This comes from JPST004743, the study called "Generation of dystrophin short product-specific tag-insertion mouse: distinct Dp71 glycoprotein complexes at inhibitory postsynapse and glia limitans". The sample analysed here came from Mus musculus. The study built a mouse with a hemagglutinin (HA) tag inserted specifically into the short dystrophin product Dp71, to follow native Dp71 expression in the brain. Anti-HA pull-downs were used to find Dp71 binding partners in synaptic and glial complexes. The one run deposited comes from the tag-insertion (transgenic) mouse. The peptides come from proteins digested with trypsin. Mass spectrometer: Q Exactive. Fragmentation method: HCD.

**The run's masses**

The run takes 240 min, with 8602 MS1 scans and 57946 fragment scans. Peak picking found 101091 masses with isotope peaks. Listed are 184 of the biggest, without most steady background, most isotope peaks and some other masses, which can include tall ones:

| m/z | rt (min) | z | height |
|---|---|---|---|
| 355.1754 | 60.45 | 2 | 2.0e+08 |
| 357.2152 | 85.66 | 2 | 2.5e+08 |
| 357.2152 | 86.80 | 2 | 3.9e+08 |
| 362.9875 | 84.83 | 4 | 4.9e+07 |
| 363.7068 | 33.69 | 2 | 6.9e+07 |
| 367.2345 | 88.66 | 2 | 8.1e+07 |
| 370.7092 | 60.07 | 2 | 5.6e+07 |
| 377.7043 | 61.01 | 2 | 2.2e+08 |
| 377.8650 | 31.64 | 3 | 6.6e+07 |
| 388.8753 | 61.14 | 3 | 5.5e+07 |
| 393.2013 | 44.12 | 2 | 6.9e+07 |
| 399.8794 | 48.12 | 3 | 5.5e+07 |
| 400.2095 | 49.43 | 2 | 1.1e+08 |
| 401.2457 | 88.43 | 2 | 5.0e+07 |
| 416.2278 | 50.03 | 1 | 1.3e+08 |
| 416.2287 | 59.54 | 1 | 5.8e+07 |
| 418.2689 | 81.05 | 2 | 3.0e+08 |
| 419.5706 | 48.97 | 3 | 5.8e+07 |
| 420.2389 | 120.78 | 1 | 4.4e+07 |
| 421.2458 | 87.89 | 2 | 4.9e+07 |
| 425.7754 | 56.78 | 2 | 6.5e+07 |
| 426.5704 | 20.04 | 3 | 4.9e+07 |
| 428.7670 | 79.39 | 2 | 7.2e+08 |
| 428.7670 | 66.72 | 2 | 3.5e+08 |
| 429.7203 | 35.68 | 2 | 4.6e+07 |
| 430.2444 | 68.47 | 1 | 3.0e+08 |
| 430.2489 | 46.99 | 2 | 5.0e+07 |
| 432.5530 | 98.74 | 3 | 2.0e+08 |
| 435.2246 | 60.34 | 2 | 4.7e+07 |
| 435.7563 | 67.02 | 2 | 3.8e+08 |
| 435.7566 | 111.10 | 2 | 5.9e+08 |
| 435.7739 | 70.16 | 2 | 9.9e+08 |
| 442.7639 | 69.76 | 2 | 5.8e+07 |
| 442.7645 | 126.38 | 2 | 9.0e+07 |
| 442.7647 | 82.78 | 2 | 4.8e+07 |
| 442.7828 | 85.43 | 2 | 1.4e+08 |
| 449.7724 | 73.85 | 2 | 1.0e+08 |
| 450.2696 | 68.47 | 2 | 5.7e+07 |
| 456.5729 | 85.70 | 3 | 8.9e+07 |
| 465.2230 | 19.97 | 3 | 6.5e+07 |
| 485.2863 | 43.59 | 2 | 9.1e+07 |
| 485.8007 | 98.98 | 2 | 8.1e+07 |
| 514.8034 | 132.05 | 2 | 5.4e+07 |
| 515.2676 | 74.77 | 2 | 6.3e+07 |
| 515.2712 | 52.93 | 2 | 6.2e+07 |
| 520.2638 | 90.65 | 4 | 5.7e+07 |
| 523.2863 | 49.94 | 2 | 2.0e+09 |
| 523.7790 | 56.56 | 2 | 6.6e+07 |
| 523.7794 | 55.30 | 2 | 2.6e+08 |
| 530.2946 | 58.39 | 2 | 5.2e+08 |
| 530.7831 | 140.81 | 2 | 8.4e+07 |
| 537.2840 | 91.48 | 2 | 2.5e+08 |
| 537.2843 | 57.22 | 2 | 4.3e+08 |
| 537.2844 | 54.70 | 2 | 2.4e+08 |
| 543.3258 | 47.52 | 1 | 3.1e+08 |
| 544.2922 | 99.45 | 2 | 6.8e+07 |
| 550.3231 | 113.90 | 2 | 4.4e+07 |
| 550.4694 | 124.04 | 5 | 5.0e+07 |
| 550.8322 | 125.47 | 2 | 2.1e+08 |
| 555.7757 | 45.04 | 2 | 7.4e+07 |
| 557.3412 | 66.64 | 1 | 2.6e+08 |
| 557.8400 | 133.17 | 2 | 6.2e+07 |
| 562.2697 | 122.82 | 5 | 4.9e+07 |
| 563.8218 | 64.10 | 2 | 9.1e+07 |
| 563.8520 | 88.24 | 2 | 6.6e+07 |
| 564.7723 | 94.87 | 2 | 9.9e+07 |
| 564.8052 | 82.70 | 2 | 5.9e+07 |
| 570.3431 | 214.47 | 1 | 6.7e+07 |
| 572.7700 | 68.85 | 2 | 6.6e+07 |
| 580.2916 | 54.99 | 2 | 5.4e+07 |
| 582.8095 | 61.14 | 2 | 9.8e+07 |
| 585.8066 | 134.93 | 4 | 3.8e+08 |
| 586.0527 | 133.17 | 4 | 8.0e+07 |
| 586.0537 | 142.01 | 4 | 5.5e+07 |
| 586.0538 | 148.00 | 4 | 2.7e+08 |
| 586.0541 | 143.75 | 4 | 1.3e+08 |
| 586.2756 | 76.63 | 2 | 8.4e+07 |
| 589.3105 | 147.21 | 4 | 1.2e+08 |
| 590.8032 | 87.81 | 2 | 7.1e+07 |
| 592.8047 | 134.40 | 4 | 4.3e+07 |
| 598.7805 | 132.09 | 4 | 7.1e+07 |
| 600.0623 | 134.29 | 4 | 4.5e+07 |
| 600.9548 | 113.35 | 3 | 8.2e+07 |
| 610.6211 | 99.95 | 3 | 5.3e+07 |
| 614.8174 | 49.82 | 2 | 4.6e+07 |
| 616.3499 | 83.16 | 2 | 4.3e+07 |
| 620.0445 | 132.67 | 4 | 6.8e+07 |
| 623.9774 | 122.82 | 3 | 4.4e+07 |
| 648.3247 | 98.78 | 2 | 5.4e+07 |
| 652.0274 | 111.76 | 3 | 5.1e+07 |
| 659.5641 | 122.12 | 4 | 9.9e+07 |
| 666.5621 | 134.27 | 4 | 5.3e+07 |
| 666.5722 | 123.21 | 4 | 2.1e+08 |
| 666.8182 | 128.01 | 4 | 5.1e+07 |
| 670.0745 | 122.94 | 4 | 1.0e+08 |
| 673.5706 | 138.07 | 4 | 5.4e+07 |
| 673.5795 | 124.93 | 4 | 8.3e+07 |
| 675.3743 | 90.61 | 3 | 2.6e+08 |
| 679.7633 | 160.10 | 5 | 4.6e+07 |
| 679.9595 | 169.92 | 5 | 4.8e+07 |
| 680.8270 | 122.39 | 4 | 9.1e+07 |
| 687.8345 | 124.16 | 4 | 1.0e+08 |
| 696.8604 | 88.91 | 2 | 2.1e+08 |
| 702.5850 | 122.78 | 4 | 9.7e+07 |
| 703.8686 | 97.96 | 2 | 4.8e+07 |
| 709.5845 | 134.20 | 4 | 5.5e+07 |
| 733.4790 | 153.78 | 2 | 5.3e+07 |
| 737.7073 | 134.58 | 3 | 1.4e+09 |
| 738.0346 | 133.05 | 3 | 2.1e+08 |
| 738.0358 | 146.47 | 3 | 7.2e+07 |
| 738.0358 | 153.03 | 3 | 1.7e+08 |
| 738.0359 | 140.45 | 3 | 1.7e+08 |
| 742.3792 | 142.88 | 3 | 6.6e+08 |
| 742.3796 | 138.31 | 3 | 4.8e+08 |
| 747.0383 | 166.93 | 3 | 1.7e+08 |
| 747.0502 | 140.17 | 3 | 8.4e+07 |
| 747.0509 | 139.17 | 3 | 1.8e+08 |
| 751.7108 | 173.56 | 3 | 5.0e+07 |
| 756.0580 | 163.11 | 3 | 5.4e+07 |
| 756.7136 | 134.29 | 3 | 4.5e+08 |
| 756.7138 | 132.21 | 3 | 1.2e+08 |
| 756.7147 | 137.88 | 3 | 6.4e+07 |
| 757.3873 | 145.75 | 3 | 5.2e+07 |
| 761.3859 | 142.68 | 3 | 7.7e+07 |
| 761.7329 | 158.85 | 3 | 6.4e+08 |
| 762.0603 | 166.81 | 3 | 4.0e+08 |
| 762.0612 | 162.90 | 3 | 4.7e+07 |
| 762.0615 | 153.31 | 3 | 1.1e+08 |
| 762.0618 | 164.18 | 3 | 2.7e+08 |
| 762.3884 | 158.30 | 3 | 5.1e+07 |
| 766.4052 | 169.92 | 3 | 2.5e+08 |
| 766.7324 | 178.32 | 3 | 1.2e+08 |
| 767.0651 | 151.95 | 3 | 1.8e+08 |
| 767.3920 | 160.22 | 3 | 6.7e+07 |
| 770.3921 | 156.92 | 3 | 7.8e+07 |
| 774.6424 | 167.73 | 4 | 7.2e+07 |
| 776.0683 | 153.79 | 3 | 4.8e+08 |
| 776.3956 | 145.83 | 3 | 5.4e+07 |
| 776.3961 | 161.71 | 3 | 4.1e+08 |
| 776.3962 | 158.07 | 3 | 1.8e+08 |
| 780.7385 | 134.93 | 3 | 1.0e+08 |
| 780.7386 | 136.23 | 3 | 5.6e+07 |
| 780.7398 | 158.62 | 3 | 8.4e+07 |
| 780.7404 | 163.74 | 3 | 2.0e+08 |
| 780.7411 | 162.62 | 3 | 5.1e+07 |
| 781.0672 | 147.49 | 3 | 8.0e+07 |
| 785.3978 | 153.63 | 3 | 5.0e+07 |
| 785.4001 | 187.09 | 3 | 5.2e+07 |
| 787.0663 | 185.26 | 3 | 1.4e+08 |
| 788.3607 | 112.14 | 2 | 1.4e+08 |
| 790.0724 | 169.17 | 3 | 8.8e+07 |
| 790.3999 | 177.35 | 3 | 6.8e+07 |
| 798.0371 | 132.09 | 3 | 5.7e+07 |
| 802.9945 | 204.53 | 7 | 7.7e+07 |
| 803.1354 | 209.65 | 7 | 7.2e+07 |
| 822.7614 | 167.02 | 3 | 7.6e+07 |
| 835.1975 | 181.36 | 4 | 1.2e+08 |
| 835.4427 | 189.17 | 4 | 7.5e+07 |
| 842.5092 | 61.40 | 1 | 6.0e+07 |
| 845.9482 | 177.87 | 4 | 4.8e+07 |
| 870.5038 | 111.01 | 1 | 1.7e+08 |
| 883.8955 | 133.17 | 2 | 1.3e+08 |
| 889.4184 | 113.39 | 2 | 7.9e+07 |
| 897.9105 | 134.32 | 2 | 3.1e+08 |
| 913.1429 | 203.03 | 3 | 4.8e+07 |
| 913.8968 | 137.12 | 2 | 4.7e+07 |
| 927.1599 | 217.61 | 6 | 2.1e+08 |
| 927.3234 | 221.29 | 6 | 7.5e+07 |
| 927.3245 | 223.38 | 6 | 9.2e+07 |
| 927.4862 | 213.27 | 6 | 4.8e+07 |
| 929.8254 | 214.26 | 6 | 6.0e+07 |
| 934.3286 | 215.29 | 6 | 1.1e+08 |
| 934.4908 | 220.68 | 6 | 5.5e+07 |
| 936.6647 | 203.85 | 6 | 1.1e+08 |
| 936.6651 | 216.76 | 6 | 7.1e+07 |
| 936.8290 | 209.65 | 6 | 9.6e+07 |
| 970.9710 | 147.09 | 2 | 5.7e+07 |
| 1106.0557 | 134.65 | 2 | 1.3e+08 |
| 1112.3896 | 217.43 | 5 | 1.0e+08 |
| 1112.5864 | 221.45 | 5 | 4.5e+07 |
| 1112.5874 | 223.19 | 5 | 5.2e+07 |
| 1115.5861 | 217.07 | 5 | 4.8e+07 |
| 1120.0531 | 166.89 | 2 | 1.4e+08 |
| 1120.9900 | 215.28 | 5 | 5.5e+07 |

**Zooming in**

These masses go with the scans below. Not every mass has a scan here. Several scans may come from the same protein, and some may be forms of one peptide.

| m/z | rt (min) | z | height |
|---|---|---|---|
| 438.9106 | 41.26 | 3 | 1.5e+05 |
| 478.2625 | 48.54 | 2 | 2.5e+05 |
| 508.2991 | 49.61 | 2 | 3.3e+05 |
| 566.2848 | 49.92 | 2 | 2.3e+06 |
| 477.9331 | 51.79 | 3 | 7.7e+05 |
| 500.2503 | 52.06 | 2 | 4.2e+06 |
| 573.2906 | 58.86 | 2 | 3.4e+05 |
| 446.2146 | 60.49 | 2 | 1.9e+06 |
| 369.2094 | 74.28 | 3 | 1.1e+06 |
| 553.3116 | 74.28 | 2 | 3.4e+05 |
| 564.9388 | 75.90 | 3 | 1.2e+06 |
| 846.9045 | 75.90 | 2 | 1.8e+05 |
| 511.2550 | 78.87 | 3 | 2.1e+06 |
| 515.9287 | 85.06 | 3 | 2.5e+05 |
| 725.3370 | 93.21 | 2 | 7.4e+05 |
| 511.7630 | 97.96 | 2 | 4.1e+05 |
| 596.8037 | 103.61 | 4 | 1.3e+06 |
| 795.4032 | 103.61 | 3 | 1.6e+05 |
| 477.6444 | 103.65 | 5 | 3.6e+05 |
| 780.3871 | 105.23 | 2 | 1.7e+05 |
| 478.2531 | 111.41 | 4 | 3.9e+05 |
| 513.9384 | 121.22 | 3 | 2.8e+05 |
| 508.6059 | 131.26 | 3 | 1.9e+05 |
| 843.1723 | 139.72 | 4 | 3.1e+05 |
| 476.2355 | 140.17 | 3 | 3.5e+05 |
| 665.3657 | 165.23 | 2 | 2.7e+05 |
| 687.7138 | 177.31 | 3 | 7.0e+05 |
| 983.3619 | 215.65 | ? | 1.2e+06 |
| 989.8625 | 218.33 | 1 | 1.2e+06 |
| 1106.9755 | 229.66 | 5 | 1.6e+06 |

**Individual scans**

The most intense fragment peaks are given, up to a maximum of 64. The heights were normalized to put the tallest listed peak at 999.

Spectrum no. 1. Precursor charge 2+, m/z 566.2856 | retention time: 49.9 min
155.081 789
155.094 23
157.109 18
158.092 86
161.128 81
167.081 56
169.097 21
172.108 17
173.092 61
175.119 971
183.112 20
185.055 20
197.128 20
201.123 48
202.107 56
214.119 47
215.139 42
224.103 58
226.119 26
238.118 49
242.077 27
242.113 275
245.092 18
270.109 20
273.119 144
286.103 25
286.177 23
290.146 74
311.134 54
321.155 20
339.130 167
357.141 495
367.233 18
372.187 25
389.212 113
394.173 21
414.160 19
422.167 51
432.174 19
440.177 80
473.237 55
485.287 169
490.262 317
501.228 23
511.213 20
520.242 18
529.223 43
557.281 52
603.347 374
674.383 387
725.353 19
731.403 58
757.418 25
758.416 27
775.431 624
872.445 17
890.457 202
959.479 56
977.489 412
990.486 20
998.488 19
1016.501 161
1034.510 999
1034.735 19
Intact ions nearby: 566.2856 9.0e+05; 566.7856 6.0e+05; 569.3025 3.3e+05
Fragment ions:
- y10, 1034.510
- y1, 175.119
- b2, 155.081
- y7, 775.431
- b4, 357.141
- y9, 977.489
- y6, 674.383
- y5, 603.347
- y4, 490.262
- b3, 242.113
- y8, 890.457
- b4-H2O, 339.130
- y10-H2O, 1016.501
- y2-NH3, 273.119
- y3, 389.212
- y1-NH3, 158.092
- b5-H2O, 440.177
- y2, 290.146
- int. TA, 173.092
- b3-H2O, 224.103
- y9-H2O, 959.479
- y4-NH3, 473.237
- p-H2O^2, 557.281
- int. TV, 201.123
- a3, 214.119
- b6, 529.223
- int. LT, 215.139
- y7-H2O, 757.418
- y3-NH3, 372.187
- a6, 501.228
- int. TAL, 286.177
- int. LT-H2O, 197.128
- int. TV-H2O, 183.112
- b6-H2O, 511.213
- b8-H2O, 725.353
- y1-H2O, 157.109
- y8-H2O, 872.445
Candidates, best first: {"PGSDTALTVDR": "99%"}
Source protein: Transmembrane and coiled-coil domain protein 3 (Tmcc3, Q8R310)

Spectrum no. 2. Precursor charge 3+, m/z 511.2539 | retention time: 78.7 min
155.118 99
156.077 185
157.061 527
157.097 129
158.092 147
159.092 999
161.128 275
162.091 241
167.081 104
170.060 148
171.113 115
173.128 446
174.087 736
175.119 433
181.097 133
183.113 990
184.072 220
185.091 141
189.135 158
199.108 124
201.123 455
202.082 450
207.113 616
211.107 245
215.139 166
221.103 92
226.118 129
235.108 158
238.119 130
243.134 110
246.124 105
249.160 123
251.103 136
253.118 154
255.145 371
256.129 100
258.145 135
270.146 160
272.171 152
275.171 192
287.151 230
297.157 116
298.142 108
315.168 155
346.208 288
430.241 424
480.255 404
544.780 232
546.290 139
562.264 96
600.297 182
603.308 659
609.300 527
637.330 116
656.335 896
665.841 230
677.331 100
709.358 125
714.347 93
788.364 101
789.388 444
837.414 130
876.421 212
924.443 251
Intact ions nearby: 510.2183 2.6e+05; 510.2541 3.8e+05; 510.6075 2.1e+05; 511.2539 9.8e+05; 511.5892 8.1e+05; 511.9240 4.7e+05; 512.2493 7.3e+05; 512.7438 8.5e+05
Fragment ions:
- int. SL-H2O, 183.113
- y6, 656.335
- a2, 174.087
- y4-NH3^2, 207.113
- y10^2, 609.300
- int. SL, 201.123
- b2, 202.082
- int. SL-CO, 173.128
- y1, 175.119
- y4, 430.241
- y8^2, 480.255
- y2-NH3, 255.145
- y9^2, 544.780
- y11^2, 665.841
- b2-H2O, 184.072
- b7, 876.421
- y10-H2O^2, 600.297
- int. LE-CO, 215.139
- b3, 315.168
- y2, 272.171
- y1-NH3, 158.092
- int. SP, 185.091
- int. ASP-H2O, 238.119
- int. SP-CO, 157.097
- y12^2, 709.358
- b3-H2O, 297.157
- int. LE, 243.134
- b3-NH3, 298.142
- int. SP-H2O, 167.081
- int. ASP, 256.129
- int. EEFR, 562.264
Candidates, best first: {"NSLEEFRPEASPR": "99%"}
Source protein: Transmembrane and coiled-coil domain protein 3 (Tmcc3, Q8R310)

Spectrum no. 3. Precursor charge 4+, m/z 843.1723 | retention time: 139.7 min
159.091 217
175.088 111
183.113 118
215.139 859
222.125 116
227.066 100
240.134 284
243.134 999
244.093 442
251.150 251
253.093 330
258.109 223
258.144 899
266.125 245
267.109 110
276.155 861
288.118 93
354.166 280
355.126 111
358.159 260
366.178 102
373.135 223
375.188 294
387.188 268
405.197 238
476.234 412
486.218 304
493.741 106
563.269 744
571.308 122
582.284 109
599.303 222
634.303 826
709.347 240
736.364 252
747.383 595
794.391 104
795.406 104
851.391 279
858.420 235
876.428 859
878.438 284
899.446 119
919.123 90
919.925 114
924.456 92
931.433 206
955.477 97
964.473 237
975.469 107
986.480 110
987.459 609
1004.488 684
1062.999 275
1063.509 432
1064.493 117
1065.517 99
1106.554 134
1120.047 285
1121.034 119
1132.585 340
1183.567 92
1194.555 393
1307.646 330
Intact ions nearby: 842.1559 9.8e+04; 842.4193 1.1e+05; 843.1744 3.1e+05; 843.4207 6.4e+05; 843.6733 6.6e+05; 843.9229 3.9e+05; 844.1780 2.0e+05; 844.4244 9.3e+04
Fragment ions:
- b2, 243.134
- y2-H2O, 258.144
- y2, 276.155
- a2, 215.139
- y8, 876.428
- y6, 634.303
- y5, 563.269
- y9, 1004.488
- y9-NH3, 987.459
- y7, 747.383
- int. DQ, 244.093
- b18^2 M+1, 1063.509
- y4, 476.234
- b10, 1194.555
- y10, 1132.585
- int. HD, 253.093
- b11, 1307.646
- b4, 486.218
- b7, 851.391
- b18^2, 1062.999
- y3-H2O, 387.188
- b3, 358.159
- b6, 736.364
- int. LH, 251.150
- int. HQ, 266.125
- y3, 405.197
- b8, 964.473
- y8-H2O, 858.420
- int. EDQ, 373.135
- int. QE, 258.109
- b5, 599.303
- a5, 571.308
- y16^2, 899.446
- b15^2, 919.925
- int. EDQ-H2O, 355.126
- int. HE, 267.109
- y9-H2O, 986.480
- b5-NH3, 582.284
- y9-H2O^2, 493.741
- int. LHD, 366.178
- b9, 1065.517
- int. SAE, 288.118
- y24^3, 924.456
Candidates, best first: {"LEDQLHDLTELHQHETANLKQELASAEEK": "99%"}
Source protein: Transmembrane and coiled-coil domain protein 3 (Tmcc3, Q8R310)

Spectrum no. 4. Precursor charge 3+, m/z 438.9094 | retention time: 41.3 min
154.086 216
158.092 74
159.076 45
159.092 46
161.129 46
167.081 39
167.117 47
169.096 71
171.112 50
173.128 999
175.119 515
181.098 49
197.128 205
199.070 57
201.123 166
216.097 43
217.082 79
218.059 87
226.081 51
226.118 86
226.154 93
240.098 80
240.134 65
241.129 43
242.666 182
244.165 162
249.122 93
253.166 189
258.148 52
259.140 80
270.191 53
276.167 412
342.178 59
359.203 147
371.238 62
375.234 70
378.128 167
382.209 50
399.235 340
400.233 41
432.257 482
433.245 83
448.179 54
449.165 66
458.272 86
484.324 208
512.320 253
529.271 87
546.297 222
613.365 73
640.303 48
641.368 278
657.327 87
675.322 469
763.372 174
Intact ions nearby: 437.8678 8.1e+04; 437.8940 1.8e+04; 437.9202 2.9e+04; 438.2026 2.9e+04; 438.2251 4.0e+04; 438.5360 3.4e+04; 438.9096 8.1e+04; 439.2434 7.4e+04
Fragment ions:
- int. VT-CO, 173.128
- y1, 175.119
- y4, 432.257
- y2, 276.167
- b3, 399.235
- b5, 641.368
- b4, 512.320
- y5, 546.297
- a4, 484.324
- b2-NH3, 253.166
- int. VT, 201.123
- y5-NH3, 529.271
- y6-NH3, 657.327
- y2-NH3, 259.140
- y1-NH3, 158.092
- a5, 613.365
- y3, 375.234
- a3, 371.238
- b2, 270.191
- b3-NH3, 382.209
Candidates, best first: {"LREIEQNGVTR": "99%"}
Source protein: Transmembrane and coiled-coil domain protein 3 (Tmcc3, Q8R310)

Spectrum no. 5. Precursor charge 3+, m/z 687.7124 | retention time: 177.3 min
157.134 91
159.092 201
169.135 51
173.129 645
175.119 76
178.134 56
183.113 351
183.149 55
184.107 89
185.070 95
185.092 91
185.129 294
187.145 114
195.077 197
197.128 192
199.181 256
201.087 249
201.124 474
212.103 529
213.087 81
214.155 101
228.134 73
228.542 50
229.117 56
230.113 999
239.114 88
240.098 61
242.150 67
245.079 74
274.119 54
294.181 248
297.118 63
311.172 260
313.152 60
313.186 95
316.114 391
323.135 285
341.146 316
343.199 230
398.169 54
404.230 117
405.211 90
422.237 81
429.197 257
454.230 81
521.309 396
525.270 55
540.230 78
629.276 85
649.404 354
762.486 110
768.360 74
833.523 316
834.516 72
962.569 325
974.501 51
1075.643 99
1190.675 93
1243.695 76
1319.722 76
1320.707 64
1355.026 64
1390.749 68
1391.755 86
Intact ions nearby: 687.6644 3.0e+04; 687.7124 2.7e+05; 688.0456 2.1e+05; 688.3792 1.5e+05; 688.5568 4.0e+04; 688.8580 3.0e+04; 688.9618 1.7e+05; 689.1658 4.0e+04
Fragment ions:
- a2, 173.129
- b2, 201.124
- y4, 521.309
- int. AED, 316.114
- y5, 649.404
- b2-H2O, 183.113
- y8, 962.569
- y7, 833.523
- b3-H2O, 311.172
- int. LAED, 429.197
- y2, 294.181
- int. TQL, 343.199
- y3-H2O, 404.230
- y6, 762.486
- y9, 1075.643
- int. QLA, 313.186
- y10, 1190.675
- y3-NH3, 405.211
- y12 M+1, 1391.755
- y3, 422.237
- y11, 1319.722
- y12, 1390.749
Candidates, best first: {"VTQTQLAEDIEALKVQFK": "99%"}
Source protein: Transmembrane and coiled-coil domain protein 3 (Tmcc3, Q8R310)

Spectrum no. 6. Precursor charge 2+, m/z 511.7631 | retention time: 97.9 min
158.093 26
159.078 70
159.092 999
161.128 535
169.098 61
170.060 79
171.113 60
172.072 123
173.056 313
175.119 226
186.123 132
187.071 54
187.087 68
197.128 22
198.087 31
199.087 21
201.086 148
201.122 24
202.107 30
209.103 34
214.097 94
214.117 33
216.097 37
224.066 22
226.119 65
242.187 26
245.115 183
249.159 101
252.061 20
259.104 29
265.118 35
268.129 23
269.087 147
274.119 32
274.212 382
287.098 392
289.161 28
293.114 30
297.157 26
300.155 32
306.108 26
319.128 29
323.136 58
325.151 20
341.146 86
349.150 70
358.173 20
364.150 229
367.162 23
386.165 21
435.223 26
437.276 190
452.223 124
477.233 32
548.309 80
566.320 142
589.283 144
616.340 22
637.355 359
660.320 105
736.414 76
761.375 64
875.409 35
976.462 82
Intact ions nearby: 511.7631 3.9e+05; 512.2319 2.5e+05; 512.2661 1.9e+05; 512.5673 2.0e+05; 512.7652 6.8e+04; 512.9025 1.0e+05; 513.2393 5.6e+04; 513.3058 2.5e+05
Fragment ions: nothing assigned
Candidates, best first: unassigned

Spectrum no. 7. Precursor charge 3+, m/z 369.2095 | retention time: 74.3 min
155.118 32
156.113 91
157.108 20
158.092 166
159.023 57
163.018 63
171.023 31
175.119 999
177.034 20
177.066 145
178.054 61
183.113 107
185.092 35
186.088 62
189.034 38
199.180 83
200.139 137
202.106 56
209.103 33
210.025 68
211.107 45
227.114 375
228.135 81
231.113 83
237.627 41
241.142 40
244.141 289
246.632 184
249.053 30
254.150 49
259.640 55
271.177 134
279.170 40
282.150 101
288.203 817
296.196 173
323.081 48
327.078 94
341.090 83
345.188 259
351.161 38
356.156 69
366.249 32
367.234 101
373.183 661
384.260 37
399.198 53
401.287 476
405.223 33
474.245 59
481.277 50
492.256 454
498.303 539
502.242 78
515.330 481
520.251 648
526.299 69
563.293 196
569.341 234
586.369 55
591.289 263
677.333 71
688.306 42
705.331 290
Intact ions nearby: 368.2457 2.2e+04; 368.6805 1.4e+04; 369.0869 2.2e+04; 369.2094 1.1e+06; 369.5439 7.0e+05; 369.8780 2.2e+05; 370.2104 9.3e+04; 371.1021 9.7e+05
Fragment ions:
- y1, 175.119
- y2, 288.203
- b3, 373.183
- b4, 520.251
- y4-NH3, 498.303
- y4, 515.330
- y3, 401.287
- a4, 492.256
- b2-NH3, 227.114
- b6, 705.331
- b2, 244.141
- b5, 591.289
- a3, 345.188
- y5-NH3, 569.341
- a5, 563.293
- y1-NH3, 158.092
- int. NL-CO, 200.139
- y2-NH3, 271.177
- int. NL, 228.135
- b4-H2O, 502.242
- a6, 677.333
- b3-NH3, 356.156
- int. AN, 186.088
- y5, 586.369
- b6-NH3, 688.306
- y3-NH3, 384.260
- y1-H2O, 157.108
Candidates, best first: {"SREFANLIR": "99%"}
Source protein: Transmembrane and coiled-coil domain protein 3 (Tmcc3, Q8R310)

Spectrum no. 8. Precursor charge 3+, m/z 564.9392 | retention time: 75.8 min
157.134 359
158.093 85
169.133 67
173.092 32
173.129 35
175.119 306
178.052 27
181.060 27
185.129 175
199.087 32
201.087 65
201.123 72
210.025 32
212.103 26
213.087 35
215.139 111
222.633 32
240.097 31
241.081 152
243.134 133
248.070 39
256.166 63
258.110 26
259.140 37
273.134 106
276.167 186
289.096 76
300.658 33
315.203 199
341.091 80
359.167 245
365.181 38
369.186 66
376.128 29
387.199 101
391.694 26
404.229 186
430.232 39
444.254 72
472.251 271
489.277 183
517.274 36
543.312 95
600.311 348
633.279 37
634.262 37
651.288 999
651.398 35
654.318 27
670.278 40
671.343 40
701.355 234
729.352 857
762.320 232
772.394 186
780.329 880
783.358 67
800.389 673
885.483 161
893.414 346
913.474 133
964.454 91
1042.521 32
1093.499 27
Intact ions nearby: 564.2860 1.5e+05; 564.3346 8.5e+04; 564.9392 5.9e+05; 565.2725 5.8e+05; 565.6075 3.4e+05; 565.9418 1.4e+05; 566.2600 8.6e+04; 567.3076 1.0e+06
Fragment ions:
- y5, 651.288
- y6, 780.329
- b6, 729.352
- b7, 800.389
- int. AL-CO, 157.134
- b5, 600.311
- y7, 893.414
- y1, 175.119
- b4, 472.251
- b3, 359.167
- a6, 701.355
- y6-H2O, 762.320
- y2, 276.167
- a7, 772.394
- y3, 404.229
- int. AL, 185.129
- a8, 885.483
- int. LE, 243.134
- b8, 913.474
- int. LE-CO, 215.139
- y3-NH3, 387.199
- y8, 964.454
- y1-NH3, 158.093
- int. C(cam)Q, 289.096
- a4, 444.254
- b7-NH3, 783.358
- int. EA, 201.087
- int. SC(cam), 248.070
- b6^2, 365.181
- y5-H2O, 633.279
- y2-NH3, 259.140
- y5-NH3, 634.262
- b5^2, 300.658
- int. EA-CO, 173.092
- b9, 1042.521
- int. QE-H2O, 240.097
- int. SC(cam)Q, 376.128
- y9, 1093.499
- int. QE, 258.110
- b7-H2O^2, 391.694
Candidates, best first: {"SRDIQEALESC(cam)QTR": "99%"}
Source protein: Transmembrane and coiled-coil domain protein 3 (Tmcc3, Q8R310)

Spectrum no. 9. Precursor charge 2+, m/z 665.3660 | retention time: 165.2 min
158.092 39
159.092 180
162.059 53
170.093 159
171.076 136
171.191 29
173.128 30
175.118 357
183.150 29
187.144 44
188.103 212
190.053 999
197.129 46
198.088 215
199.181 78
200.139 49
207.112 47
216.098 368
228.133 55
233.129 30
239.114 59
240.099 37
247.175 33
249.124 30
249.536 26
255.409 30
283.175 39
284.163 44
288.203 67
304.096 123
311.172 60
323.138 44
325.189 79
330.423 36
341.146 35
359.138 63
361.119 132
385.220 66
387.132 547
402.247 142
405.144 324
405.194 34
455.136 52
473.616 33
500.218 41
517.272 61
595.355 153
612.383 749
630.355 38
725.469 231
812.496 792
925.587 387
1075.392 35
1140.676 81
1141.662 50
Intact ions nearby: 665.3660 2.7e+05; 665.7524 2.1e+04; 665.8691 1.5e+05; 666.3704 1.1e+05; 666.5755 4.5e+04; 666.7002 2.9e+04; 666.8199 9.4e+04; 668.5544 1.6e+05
Fragment ions:
- b1, 190.053
- y7, 812.496
- y5, 612.383
- b3-H2O, 387.132
- y8, 925.587
- int. NT, 216.098
- y1, 175.118
- b3, 405.144
- y6, 725.469
- int. NT-H2O, 198.088
- int. NT-CO, 188.103
- y5-NH3, 595.355
- y3, 402.247
- b2, 304.096
- y10, 1140.676
- int. PLN, 325.189
- y2, 288.203
- y3-NH3, 385.220
- int. LN, 228.133
- a1, 162.059
- int. LN-CO, 200.139
- b4-H2O, 500.218
- y1-NH3, 158.092
- b2-CH4SO, 240.099
- b3-CH4SO, 341.146
Candidates, best first: {"(ac)-M(ox)NTLSLPLNIR": "99%"}
Source protein: Transmembrane and coiled-coil domain protein 3 (Tmcc3, Q8R310)

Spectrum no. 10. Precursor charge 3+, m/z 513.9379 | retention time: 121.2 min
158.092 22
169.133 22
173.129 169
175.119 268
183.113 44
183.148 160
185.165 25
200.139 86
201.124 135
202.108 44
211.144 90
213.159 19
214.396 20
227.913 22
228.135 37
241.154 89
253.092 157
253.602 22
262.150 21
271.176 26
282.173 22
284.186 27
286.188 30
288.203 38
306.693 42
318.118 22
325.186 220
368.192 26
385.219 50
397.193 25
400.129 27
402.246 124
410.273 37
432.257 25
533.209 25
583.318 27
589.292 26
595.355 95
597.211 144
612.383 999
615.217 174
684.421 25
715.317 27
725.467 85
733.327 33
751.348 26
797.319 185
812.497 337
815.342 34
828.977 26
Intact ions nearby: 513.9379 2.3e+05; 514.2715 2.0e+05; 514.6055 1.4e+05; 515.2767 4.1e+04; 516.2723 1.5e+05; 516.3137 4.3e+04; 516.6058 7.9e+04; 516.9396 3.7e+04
Compared with scan 9, the neutral mass is about 210.07 Da heavier. Shared peaks include that scan's y1, y2, y3, y5, y6 and y7. Moved by the same mass: that scan's b1 to 400.129 (b3 here), b3 to 615.217 (b5 here).
Fragment ions:
- y5, 612.383
- y7, 812.497
- y1, 175.119
- int. PLN, 325.186
- b7-H2O, 797.319
- b5, 615.217
- int. LS-CO, 173.129
- int. LP-CO, 183.148
- b2, 253.092
- b5-H2O, 597.211
- int. LS, 201.124
- y3, 402.246
- y5-NH3, 595.355
- int. LP, 211.144
- int. LN-CO, 200.139
- y6, 725.467
- y3-NH3, 385.219
- int. LS-H2O, 183.113
- y5^2, 306.693
- y2, 288.203
- int. LN, 228.135
- b7, 815.342
- b3, 400.129
- y2-NH3, 271.176
- y1-NH3, 158.092
Candidates, best first: {"HDM(ox)NTLSLPLNIR": "99%"}
Source protein: Transmembrane and coiled-coil domain protein 3 (Tmcc3, Q8R310)

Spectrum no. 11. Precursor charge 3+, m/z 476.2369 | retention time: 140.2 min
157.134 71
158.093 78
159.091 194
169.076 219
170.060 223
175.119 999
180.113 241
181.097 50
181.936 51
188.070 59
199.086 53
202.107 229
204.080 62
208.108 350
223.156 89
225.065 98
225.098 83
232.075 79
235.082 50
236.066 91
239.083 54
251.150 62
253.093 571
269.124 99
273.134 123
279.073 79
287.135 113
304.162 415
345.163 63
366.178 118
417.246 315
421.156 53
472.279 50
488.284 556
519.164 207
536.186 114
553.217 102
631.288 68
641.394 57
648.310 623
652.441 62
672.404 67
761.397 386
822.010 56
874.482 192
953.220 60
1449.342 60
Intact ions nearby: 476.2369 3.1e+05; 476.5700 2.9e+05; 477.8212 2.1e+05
Fragment ions:
- y1, 175.119
- y5, 648.310
- int. DH, 253.093
- y4, 488.284
- y2, 304.162
- y6, 761.397
- y3, 417.246
- imm W, 159.091
- y7, 874.482
- a2, 273.134
- int. DHI, 366.178
- b4-NH3, 536.186
- y2-NH3, 287.135
- b4, 553.217
- int. HI-CO, 223.156
- int. DH-CO, 225.098
- int. C(cam)A, 232.075
- y1-NH3, 158.093
- y5-NH3, 631.288
- int. C(cam)A-CO, 204.080
- int. HI, 251.150
Candidates, best first: {"NWDHILC(cam)AIER": "99%"}
Source protein: Transmembrane and coiled-coil domain protein 3 (Tmcc3, Q8R310)

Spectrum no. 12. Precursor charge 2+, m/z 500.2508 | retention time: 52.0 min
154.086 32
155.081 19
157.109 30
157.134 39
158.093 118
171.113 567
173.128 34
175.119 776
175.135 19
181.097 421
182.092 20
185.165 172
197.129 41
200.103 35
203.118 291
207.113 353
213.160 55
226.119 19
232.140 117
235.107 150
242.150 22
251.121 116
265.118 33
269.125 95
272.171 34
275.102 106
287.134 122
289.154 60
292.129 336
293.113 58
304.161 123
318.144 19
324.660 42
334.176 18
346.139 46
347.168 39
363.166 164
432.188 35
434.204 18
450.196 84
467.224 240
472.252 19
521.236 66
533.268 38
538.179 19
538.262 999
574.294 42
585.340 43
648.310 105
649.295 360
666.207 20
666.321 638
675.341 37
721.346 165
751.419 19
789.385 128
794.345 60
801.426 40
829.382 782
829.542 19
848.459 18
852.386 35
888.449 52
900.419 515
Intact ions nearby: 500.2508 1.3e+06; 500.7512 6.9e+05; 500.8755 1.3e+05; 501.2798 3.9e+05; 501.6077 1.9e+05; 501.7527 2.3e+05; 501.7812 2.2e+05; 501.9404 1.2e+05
Fragment ions:
- y4, 538.262
- y6, 829.382
- y1, 175.119
- y5, 666.321
- b2, 171.113
- y7, 900.419
- y5-NH3, 649.295
- int. AY-CO, 207.113
- int. YQ, 292.129
- y3, 467.224
- int. AYQ, 363.166
- int. AY, 235.107
- y2, 304.161
- y2-NH3, 287.134
- y1-NH3, 158.093
- int. YE-H2O, 275.102
- y5-H2O, 648.310
- y3-NH3, 450.196
- y4-NH3, 521.236
- int. YE, 293.113
- y5-H2O^2, 324.660
- b5, 533.268
- int. QA, 200.103
- int. YE-CO, 265.118
- y1-H2O, 157.109
- int. AYQA, 434.204
- b3, 334.176
Candidates, best first: {"VAYQAYER": "99%"}
Source protein: Transmembrane and coiled-coil domain protein 3 (Tmcc3, Q8R310)

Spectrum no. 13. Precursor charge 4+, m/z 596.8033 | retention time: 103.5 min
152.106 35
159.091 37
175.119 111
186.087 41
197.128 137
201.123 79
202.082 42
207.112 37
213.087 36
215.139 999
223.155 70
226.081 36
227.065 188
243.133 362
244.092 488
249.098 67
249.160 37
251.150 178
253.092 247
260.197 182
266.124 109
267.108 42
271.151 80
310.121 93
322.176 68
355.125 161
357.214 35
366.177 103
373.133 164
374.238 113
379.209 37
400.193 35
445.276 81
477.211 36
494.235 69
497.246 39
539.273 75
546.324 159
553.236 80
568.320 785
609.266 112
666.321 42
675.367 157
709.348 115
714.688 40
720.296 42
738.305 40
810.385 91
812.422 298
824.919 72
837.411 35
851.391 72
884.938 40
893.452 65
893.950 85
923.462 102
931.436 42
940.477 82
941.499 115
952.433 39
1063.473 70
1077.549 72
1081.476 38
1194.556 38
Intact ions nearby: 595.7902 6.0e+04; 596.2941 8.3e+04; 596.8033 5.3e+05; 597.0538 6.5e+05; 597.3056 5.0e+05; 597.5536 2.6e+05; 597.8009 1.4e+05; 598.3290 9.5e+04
Relative to scan 3, the neutral mass is about 985.48 Da lighter. Shared peaks include that scan's b2, b7 and b10.
Fragment ions:
- a2, 215.139
- b2, 243.133
- y7, 812.422
- y2, 260.197
- int. EDQ, 373.133
- int. EDQ-H2O, 355.125
- y5, 546.324
- y6, 675.367
- y3, 374.238
- int. LHD, 366.177
- y8-NH3, 923.462
- y15^2 M+1, 893.950
- y8, 940.477
- y4, 445.276
- y9^2, 539.273
- y14^2, 824.919
- b7, 851.391
- y9, 1077.549
- int. DQLH, 494.235
- y15^2, 893.452
- y15-NH3^2, 884.938
- y18^3, 714.688
- b10, 1194.556
- int. QLH, 379.209
- y3-NH3, 357.214
Candidates, best first: {"LEDQLHDLTELHQHETANLK": "99%"}
Source protein: Transmembrane and coiled-coil domain protein 3 (Tmcc3, Q8R310)

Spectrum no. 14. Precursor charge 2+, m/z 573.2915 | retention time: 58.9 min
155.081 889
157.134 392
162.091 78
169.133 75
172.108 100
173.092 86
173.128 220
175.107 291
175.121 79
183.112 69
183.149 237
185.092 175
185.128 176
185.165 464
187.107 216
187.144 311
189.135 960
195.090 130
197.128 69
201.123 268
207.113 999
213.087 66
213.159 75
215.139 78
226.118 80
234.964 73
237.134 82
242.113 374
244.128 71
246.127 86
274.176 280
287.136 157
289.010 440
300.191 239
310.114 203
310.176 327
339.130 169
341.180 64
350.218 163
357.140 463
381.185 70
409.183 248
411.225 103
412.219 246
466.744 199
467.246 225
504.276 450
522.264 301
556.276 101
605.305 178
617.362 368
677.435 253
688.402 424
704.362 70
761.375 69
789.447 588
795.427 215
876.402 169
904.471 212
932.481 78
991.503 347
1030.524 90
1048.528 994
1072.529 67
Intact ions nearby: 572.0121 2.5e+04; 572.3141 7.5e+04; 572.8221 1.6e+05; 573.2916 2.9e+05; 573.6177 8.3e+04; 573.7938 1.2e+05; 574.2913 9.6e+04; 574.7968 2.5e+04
Relative to scan 1, the neutral mass is about 14.01 Da heavier. Shared peaks include scan 1's b2, b3 and b4. Shifted by that mass: that scan's y1 to 189.135, y4 to 504.276, y5 to 617.362, y6 to 688.402, y7 to 789.447.
Fragment ions:
- y10, 1048.528
- y1, 189.135
- b2, 155.081
- y7, 789.447
- b4, 357.140
- y4, 504.276
- y6, 688.402
- int. AL-CO, 157.134
- b3, 242.113
- y5, 617.362
- y9, 991.503
- int. LT-CO, 187.144
- int. TV, 201.123
- int. TV-CO, 173.128
- y8, 904.471
- int. AL, 185.128
- b4-H2O, 339.130
- y2-NH3, 287.136
- y1-NH3, 172.108
- y10-H2O, 1030.524
- int. TA, 173.092
- int. LT, 215.139
- int. TV-H2O, 183.112
- int. LT-H2O, 197.128
Candidates, best first: {"PGSDTALTVDR(me)": "80%", "PGSDTALTVD(me)R": "10%"}
Positional isomers that this scan does not fully resolve.
Source protein: Transmembrane and coiled-coil domain protein 3 (Tmcc3, Q8R310)

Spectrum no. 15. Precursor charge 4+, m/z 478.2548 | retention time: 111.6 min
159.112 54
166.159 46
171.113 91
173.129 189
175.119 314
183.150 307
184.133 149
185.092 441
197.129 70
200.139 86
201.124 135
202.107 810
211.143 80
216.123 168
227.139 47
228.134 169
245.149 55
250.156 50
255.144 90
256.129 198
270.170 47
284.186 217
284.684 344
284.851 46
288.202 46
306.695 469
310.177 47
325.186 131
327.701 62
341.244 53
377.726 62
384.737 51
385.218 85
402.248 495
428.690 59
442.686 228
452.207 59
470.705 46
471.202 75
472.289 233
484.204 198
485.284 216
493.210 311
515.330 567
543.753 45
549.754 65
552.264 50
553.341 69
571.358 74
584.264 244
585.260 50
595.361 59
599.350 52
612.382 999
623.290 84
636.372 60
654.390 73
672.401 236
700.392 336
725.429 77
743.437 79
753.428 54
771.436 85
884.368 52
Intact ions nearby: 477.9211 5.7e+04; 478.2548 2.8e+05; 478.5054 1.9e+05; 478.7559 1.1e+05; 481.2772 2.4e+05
Relative to scan 10, this peptide measures about 370.20 Da heavier. The peaks in common include scan 10's y1, y2, y3, y5 and y5^2. Moved by the same mass: that scan's b2 to 623.290 (b5 here).
Fragment ions:
- y5, 612.382
- y4, 515.330
- y3, 402.248
- y5^2, 306.695
- y1, 175.119
- b8^2, 493.210
- int. LP-CO, 183.150
- b10-H2O^2, 584.264
- b7^2, 442.686
- b8-H2O^2, 484.204
- int. LS-CO, 173.129
- int. LN, 228.134
- int. LS, 201.124
- int. PLN, 325.186
- int. LN-CO, 200.139
- y3-NH3, 385.218
- b5, 623.290
- int. LP, 211.143
- b9^2, 549.754
- y5-NH3, 595.361
- b7, 884.368
- y2, 288.202
Candidates, best first: {"VDRHDM(ox)NTLSLPLNIR": "99%"}
Source protein: Transmembrane and coiled-coil domain protein 3 (Tmcc3, Q8R310)

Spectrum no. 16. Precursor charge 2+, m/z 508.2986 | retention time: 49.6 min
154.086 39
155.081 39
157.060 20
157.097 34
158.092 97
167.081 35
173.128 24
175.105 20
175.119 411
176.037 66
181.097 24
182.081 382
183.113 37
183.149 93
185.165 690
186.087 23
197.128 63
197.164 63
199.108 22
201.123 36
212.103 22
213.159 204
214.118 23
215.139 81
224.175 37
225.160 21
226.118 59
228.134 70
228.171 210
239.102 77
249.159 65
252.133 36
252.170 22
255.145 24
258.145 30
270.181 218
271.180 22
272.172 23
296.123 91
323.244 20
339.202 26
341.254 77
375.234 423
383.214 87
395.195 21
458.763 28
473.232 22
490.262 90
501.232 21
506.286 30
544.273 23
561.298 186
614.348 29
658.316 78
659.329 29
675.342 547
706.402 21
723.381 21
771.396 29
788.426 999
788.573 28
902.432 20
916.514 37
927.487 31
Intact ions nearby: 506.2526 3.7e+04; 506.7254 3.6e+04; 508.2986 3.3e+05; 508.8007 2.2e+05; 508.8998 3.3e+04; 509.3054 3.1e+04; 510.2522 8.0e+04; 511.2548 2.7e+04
Fragment ions:
- y7, 788.426
- y6, 675.342
- y3, 375.234
- y1, 175.119
- b2, 228.171
- y5, 561.298
- y1-NH3, 158.092
- y4, 490.262
- y6-NH3, 658.316
- b3, 341.254
- int. LN, 228.134
- y8, 916.514
- int. SL-H2O, 183.113
- int. SL, 201.123
- y7-NH3, 771.396
- y8^2, 458.763
- int. SL-CO, 173.128
- int. NA, 186.087
- y5-NH3, 544.273
- y4-NH3, 473.232
- b3-H2O, 323.244
Candidates, best first: {"VKLNADSLR": "99%"}
Source protein: Transmembrane and coiled-coil domain protein 3 (Tmcc3, Q8R310)

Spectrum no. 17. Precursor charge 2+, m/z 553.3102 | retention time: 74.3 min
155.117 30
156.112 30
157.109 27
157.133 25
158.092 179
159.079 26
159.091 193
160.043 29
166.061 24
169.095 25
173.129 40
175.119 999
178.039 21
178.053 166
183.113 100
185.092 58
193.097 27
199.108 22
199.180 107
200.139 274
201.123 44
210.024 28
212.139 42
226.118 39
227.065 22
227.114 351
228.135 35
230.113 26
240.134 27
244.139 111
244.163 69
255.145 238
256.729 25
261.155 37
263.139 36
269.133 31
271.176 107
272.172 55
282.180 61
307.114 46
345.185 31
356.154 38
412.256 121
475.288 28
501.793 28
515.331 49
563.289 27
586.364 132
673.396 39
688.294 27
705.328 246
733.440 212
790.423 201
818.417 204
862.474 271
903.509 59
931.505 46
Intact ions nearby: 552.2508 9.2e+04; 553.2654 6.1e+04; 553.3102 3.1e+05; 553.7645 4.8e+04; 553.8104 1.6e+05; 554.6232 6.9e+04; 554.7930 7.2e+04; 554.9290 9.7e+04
The same neutral mass as scan 7, at another charge and at about the same time. Shared peaks include that scan's b2, b6, y1, y4 and y5.
Fragment ions:
- y1, 175.119
- b2-NH3, 227.114
- int. NL-CO, 200.139
- y7, 862.474
- b6, 705.328
- y6, 733.440
- b7, 818.417
- a7, 790.423
- y1-NH3, 158.092
- y5, 586.364
- int. ANLI, 412.256
- b2, 244.139
- y2-NH3, 271.176
- a8, 903.509
- y4, 515.331
- b8, 931.505
- b3-NH3, 356.154
- int. NL, 228.135
- a3, 345.185
- y1-H2O, 157.109
- b6-NH3, 688.294
Candidates, best first: {"SREFANLIR": "99%"}
Source protein: Transmembrane and coiled-coil domain protein 3 (Tmcc3, Q8R310)

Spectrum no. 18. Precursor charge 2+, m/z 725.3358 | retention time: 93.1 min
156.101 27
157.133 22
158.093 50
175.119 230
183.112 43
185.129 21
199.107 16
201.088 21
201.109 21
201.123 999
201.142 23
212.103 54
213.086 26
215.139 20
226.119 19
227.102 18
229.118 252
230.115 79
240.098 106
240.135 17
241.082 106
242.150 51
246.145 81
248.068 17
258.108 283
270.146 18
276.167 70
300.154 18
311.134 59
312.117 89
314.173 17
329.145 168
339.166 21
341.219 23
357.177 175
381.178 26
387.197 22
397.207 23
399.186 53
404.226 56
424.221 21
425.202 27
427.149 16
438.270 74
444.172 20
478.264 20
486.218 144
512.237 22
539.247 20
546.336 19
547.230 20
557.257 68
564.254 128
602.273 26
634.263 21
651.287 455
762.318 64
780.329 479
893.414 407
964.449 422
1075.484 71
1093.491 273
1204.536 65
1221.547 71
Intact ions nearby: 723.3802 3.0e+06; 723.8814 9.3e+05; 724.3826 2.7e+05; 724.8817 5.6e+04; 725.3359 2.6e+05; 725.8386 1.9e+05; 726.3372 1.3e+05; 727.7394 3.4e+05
Against scan 8, the neutral mass is about 243.14 Da lighter. Shared peaks include scan 8's y1, y2, y3, y5, y6, y7, y8 and y9. Shifted by that mass: scan 8's b4 to 229.118 (b2 here), b5 to 357.177 (b3 here), b6 to 486.218 (b4 here), b7 to 557.257 (b5 here).
Fragment ions:
- a2, 201.123
- y6, 780.329
- y5, 651.287
- y8, 964.449
- y7, 893.414
- int. QE, 258.108
- y9, 1093.491
- b2, 229.118
- y1, 175.119
- b3, 357.177
- int. QEA, 329.145
- b4, 486.218
- y4, 564.254
- int. QE-H2O, 240.098
- int. QT, 230.115
- y9-H2O, 1075.484
- y10, 1221.547
- y2, 276.167
- b5, 557.257
- y10-NH3, 1204.536
- y6-H2O, 762.318
- int. QEA-H2O, 311.134
- y3, 404.226
- int. QT-H2O, 212.103
- int. IQ, 242.150
- y1-NH3, 158.093
- y10-H2O^2, 602.273
- y3-NH3, 387.197
- int. AL-CO, 157.133
- y5-NH3, 634.263
- b3-H2O, 339.166
- int. AL, 185.129
- int. EA, 201.088
- b5-H2O, 539.247
- y4-NH3, 547.230
- int. EAL, 314.173
- int. SC(cam), 248.068
Candidates, best first: {"DIQEALESC(cam)QTR": "99%"}
Source protein: Transmembrane and coiled-coil domain protein 3 (Tmcc3, Q8R310)

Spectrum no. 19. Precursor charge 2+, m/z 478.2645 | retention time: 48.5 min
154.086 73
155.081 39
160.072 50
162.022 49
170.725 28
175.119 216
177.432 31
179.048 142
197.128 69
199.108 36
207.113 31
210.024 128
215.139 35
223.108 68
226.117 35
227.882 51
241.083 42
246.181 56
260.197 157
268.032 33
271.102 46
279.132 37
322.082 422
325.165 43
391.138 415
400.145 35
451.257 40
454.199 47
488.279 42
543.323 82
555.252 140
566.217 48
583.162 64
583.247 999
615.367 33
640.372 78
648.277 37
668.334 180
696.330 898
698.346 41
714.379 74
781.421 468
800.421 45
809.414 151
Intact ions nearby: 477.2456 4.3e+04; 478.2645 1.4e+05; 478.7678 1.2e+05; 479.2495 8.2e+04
Fragment ions:
- b5, 583.247
- b6, 696.330
- a7, 781.421
- a6, 668.334
- y2, 260.197
- b7, 809.414
- a5, 555.252
- b5-NH3, 566.217
- b4, 454.199
- b3, 325.165
Candidates, best first: {"(pyro)-QGREELIK": "95%"}
Source protein: Phosphatase and actin regulator 3 (Phactr3, Q8BYK5)

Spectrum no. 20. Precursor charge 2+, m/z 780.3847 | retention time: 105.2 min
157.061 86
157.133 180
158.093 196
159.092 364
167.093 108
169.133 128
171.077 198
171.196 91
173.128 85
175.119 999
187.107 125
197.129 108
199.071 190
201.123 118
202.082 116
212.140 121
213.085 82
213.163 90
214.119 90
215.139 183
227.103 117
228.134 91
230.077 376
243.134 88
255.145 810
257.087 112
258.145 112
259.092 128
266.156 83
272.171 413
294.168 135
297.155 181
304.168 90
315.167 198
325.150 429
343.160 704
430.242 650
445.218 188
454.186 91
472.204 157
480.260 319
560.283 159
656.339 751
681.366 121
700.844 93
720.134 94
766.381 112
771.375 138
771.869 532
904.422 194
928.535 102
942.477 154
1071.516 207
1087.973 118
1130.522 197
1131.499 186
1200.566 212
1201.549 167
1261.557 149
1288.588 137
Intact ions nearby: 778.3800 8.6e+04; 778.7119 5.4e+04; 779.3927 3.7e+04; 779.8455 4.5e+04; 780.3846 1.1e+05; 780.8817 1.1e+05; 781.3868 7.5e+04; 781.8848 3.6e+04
Relative to scan 2, this peptide measures about 28.01 Da heavier. The peaks in common include scan 2's y1, y2, y4, y6 and y8^2. Moved by the same mass: that scan's b7 to 904.422.
Fragment ions:
- y1, 175.119
- y2-NH3, 255.145
- y6, 656.339
- b3, 343.160
- y4, 430.242
- p-NH3^2, 771.869
- b3-H2O, 325.150
- y2, 272.171
- b2, 230.077
- y8^2, 480.260
- y10-NH3, 1200.566
- y9-NH3, 1071.516
- a3, 315.167
- b9, 1130.522
- y1-NH3, 158.093
- b7, 904.422
- int. LE-CO, 215.139
- b10, 1201.549
- b4, 472.204
- y8-NH3, 942.477
- p-H2O^2, 771.375
- b11, 1288.588
- int. EE, 259.092
- int. SL, 201.123
- int. PE, 227.103
- a2, 202.082
- y12-NH3^2, 700.844
- b4-H2O, 454.186
- int. LE, 243.134
- int. SL-CO, 173.128
Candidates, best first: {"(fo)-NSLEEFRPEASPR": "85%", "other": "15%"}
Source protein: Transmembrane and coiled-coil domain protein 3 (Tmcc3, Q8R310)

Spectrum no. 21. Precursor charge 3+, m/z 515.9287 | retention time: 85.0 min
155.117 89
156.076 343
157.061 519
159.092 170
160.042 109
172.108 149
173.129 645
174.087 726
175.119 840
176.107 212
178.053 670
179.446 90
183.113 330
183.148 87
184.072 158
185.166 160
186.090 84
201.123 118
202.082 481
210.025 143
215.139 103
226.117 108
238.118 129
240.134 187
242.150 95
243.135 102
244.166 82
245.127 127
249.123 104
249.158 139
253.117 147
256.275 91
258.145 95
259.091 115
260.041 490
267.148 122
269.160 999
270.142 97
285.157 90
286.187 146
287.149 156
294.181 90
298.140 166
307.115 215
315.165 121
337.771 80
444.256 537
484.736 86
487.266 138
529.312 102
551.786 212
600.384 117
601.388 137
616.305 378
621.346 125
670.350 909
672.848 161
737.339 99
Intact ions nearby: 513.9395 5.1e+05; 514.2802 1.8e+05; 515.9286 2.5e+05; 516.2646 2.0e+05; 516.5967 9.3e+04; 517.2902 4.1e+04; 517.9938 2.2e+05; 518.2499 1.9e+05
Compared with scan 2, this peptide measures about 14.02 Da heavier. The peaks in common include scan 2's b2 and b3. Moved by the same mass, divided by the ion's charge: that scan's y4 to 444.256, y6 to 670.350, y8^2 to 487.266, y9^2 to 551.786, y10^2 to 616.305.
Fragment ions:
- y2-NH3, 269.160
- y6, 670.350
- a2, 174.087
- int. SL-CO, 173.129
- y4, 444.256
- b2, 202.082
- y10^2, 616.305
- int. SL-H2O, 183.113
- y9^2, 551.786
- b3-NH3, 298.140
- y11^2, 672.848
- b2-H2O, 184.072
- y1-NH3, 172.108
- y2, 286.187
- y8^2, 487.266
- b3, 315.165
- int. SL, 201.123
- int. EE, 259.091
- int. LE-CO, 215.139
- int. LE, 243.135
Candidates, best first: {"NSLEEFRPEASPR(me)": "85%", "other": "15%"}
Source protein: Transmembrane and coiled-coil domain protein 3 (Tmcc3, Q8R310)

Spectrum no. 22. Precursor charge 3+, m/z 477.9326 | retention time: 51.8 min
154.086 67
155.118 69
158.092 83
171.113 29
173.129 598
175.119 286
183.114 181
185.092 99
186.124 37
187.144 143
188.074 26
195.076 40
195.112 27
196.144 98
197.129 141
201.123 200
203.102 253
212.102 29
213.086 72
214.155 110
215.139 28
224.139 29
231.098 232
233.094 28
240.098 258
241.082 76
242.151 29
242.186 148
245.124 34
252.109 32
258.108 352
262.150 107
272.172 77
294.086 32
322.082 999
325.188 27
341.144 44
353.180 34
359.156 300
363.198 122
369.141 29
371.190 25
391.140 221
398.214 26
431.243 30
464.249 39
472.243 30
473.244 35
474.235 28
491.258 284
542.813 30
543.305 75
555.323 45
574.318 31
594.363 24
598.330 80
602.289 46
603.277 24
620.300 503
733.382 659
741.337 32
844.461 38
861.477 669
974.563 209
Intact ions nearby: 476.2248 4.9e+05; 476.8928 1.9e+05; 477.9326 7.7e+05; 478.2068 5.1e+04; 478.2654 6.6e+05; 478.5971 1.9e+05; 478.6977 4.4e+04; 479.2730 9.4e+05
Fragment ions:
- y7, 861.477
- y6, 733.382
- a2, 173.129
- y5, 620.300
- int. EQ, 258.108
- int. TEQ, 359.156
- y1, 175.119
- y4, 491.258
- int. EQ-H2O, 240.098
- int. TE-CO, 203.102
- int. TE, 231.098
- y8, 974.563
- b2, 201.123
- b2-H2O, 183.114
- int. IK, 242.186
- y3, 363.198
- int. QI-CO, 214.155
- y2, 262.150
- y1-NH3, 158.092
- y9-NH3^2, 543.305
- int. TE-H2O, 213.086
- y5-H2O, 602.289
- int. TEQ-H2O, 341.144
- y4-H2O, 473.244
- int. EQI-H2O, 353.180
- y2-NH3, 245.124
- y9-H2O^2, 542.813
- y7^2, 431.243
- int. TEQI, 472.243
- int. QI, 242.151
- y4-NH3, 474.235
- int. EQI, 371.190
- y5-NH3, 603.277
Candidates, best first: {"VTEQIKIEQTSR": "99%"}
Source protein: Transmembrane and coiled-coil domain protein 3 (Tmcc3, Q8R310)

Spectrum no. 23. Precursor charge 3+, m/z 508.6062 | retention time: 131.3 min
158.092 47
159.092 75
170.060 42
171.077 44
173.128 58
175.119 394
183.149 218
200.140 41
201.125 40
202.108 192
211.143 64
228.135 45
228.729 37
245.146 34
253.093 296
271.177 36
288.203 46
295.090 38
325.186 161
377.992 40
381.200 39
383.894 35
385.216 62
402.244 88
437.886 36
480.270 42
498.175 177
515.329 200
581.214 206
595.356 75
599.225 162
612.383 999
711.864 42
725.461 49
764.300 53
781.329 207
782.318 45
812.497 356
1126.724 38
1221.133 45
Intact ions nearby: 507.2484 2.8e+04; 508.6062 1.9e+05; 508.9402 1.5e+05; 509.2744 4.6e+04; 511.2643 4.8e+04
Relative to scan 10, this peptide measures about 16.00 Da lighter. Shared peaks include that scan's b2, y1, y2, y3, y5, y6 and y7. Moved by the same mass: that scan's b5 to 599.225.
Fragment ions:
- y5, 612.383
- y1, 175.119
- y7, 812.497
- b2, 253.093
- int. LP-CO, 183.149
- b7-H2O, 781.329
- b5-H2O, 581.214
- y4, 515.329
- b4, 498.175
- b5, 599.225
- int. PLN, 325.186
- y3, 402.244
- y5-NH3, 595.356
- int. LP, 211.143
- y3-NH3, 385.216
- int. LS-CO, 173.128
- y6, 725.461
- y1-NH3, 158.092
- y2, 288.203
- b7-NH3, 782.318
- int. LN, 228.135
- int. LN-CO, 200.140
- int. LS, 201.125
- y2-NH3, 271.177
Candidates, best first: {"HDMNTLSLPLNIR": "99%"}
Source protein: Transmembrane and coiled-coil domain protein 3 (Tmcc3, Q8R310)

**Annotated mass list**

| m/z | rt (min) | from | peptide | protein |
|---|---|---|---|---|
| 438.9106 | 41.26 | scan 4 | LREIEQNGVTR | Tmcc3 |
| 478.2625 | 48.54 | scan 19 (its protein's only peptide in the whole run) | (pyro)-QGREELIK | Phactr3 (rests on one peptide) |
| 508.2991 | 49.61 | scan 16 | VKLNADSLR | Tmcc3 |
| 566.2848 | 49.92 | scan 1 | PGSDTALTVDR | Tmcc3 |
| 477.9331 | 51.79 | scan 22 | VTEQIKIEQTSR | Tmcc3 |
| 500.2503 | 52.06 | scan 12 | VAYQAYER | Tmcc3 |
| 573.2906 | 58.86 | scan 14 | PGSDTALTVDR(me) (site uncertain) | Tmcc3 |
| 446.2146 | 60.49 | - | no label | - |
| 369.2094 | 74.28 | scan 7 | SREFANLIR | Tmcc3 |
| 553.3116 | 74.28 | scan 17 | SREFANLIR | Tmcc3 |
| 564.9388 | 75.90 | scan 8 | SRDIQEALESC(cam)QTR | Tmcc3 |
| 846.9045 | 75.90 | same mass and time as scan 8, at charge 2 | SRDIQEALESC(cam)QTR | Tmcc3 |
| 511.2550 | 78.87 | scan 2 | NSLEEFRPEASPR | Tmcc3 |
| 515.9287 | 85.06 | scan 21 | NSLEEFRPEASPR(me) | Tmcc3 |
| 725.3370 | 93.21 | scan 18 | DIQEALESC(cam)QTR | Tmcc3 |
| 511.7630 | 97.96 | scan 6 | no label | - |
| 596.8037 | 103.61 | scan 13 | LEDQLHDLTELHQHETANLK | Tmcc3 |
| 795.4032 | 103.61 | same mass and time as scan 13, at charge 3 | LEDQLHDLTELHQHETANLK | Tmcc3 |
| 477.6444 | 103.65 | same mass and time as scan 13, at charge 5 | LEDQLHDLTELHQHETANLK | Tmcc3 |
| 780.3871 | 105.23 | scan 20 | (fo)-NSLEEFRPEASPR | Tmcc3 |
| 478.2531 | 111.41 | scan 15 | VDRHDM(ox)NTLSLPLNIR | Tmcc3 |
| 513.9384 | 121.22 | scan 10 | HDM(ox)NTLSLPLNIR | Tmcc3 |
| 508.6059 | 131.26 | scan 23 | HDMNTLSLPLNIR | Tmcc3 |
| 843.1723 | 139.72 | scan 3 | LEDQLHDLTELHQHETANLKQELASAEEK | Tmcc3 |
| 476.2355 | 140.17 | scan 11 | NWDHILC(cam)AIER | Tmcc3 |
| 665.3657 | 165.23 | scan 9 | (ac)-M(ox)NTLSLPLNIR | Tmcc3 |
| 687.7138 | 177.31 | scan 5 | VTQTQLAEDIEALKVQFK | Tmcc3 |
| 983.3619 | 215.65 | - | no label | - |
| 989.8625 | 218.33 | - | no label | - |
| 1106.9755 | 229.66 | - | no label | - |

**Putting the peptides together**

- Scans 1, 2, 3, 4, 5, 7, 8, 9, 10, 11, 12, 13, 14, 15, 16, 17, 18, 20, 21, 22 and 23: 16 peptides of Transmembrane and coiled-coil domain protein 3 (Tmcc3, Q8R310). These scans cover residues 2-12, 27-42, 64-72, 78-89, 140-150, 203-211, 225-237, 299-316, 336-386 and 462-472 of its 477 residues.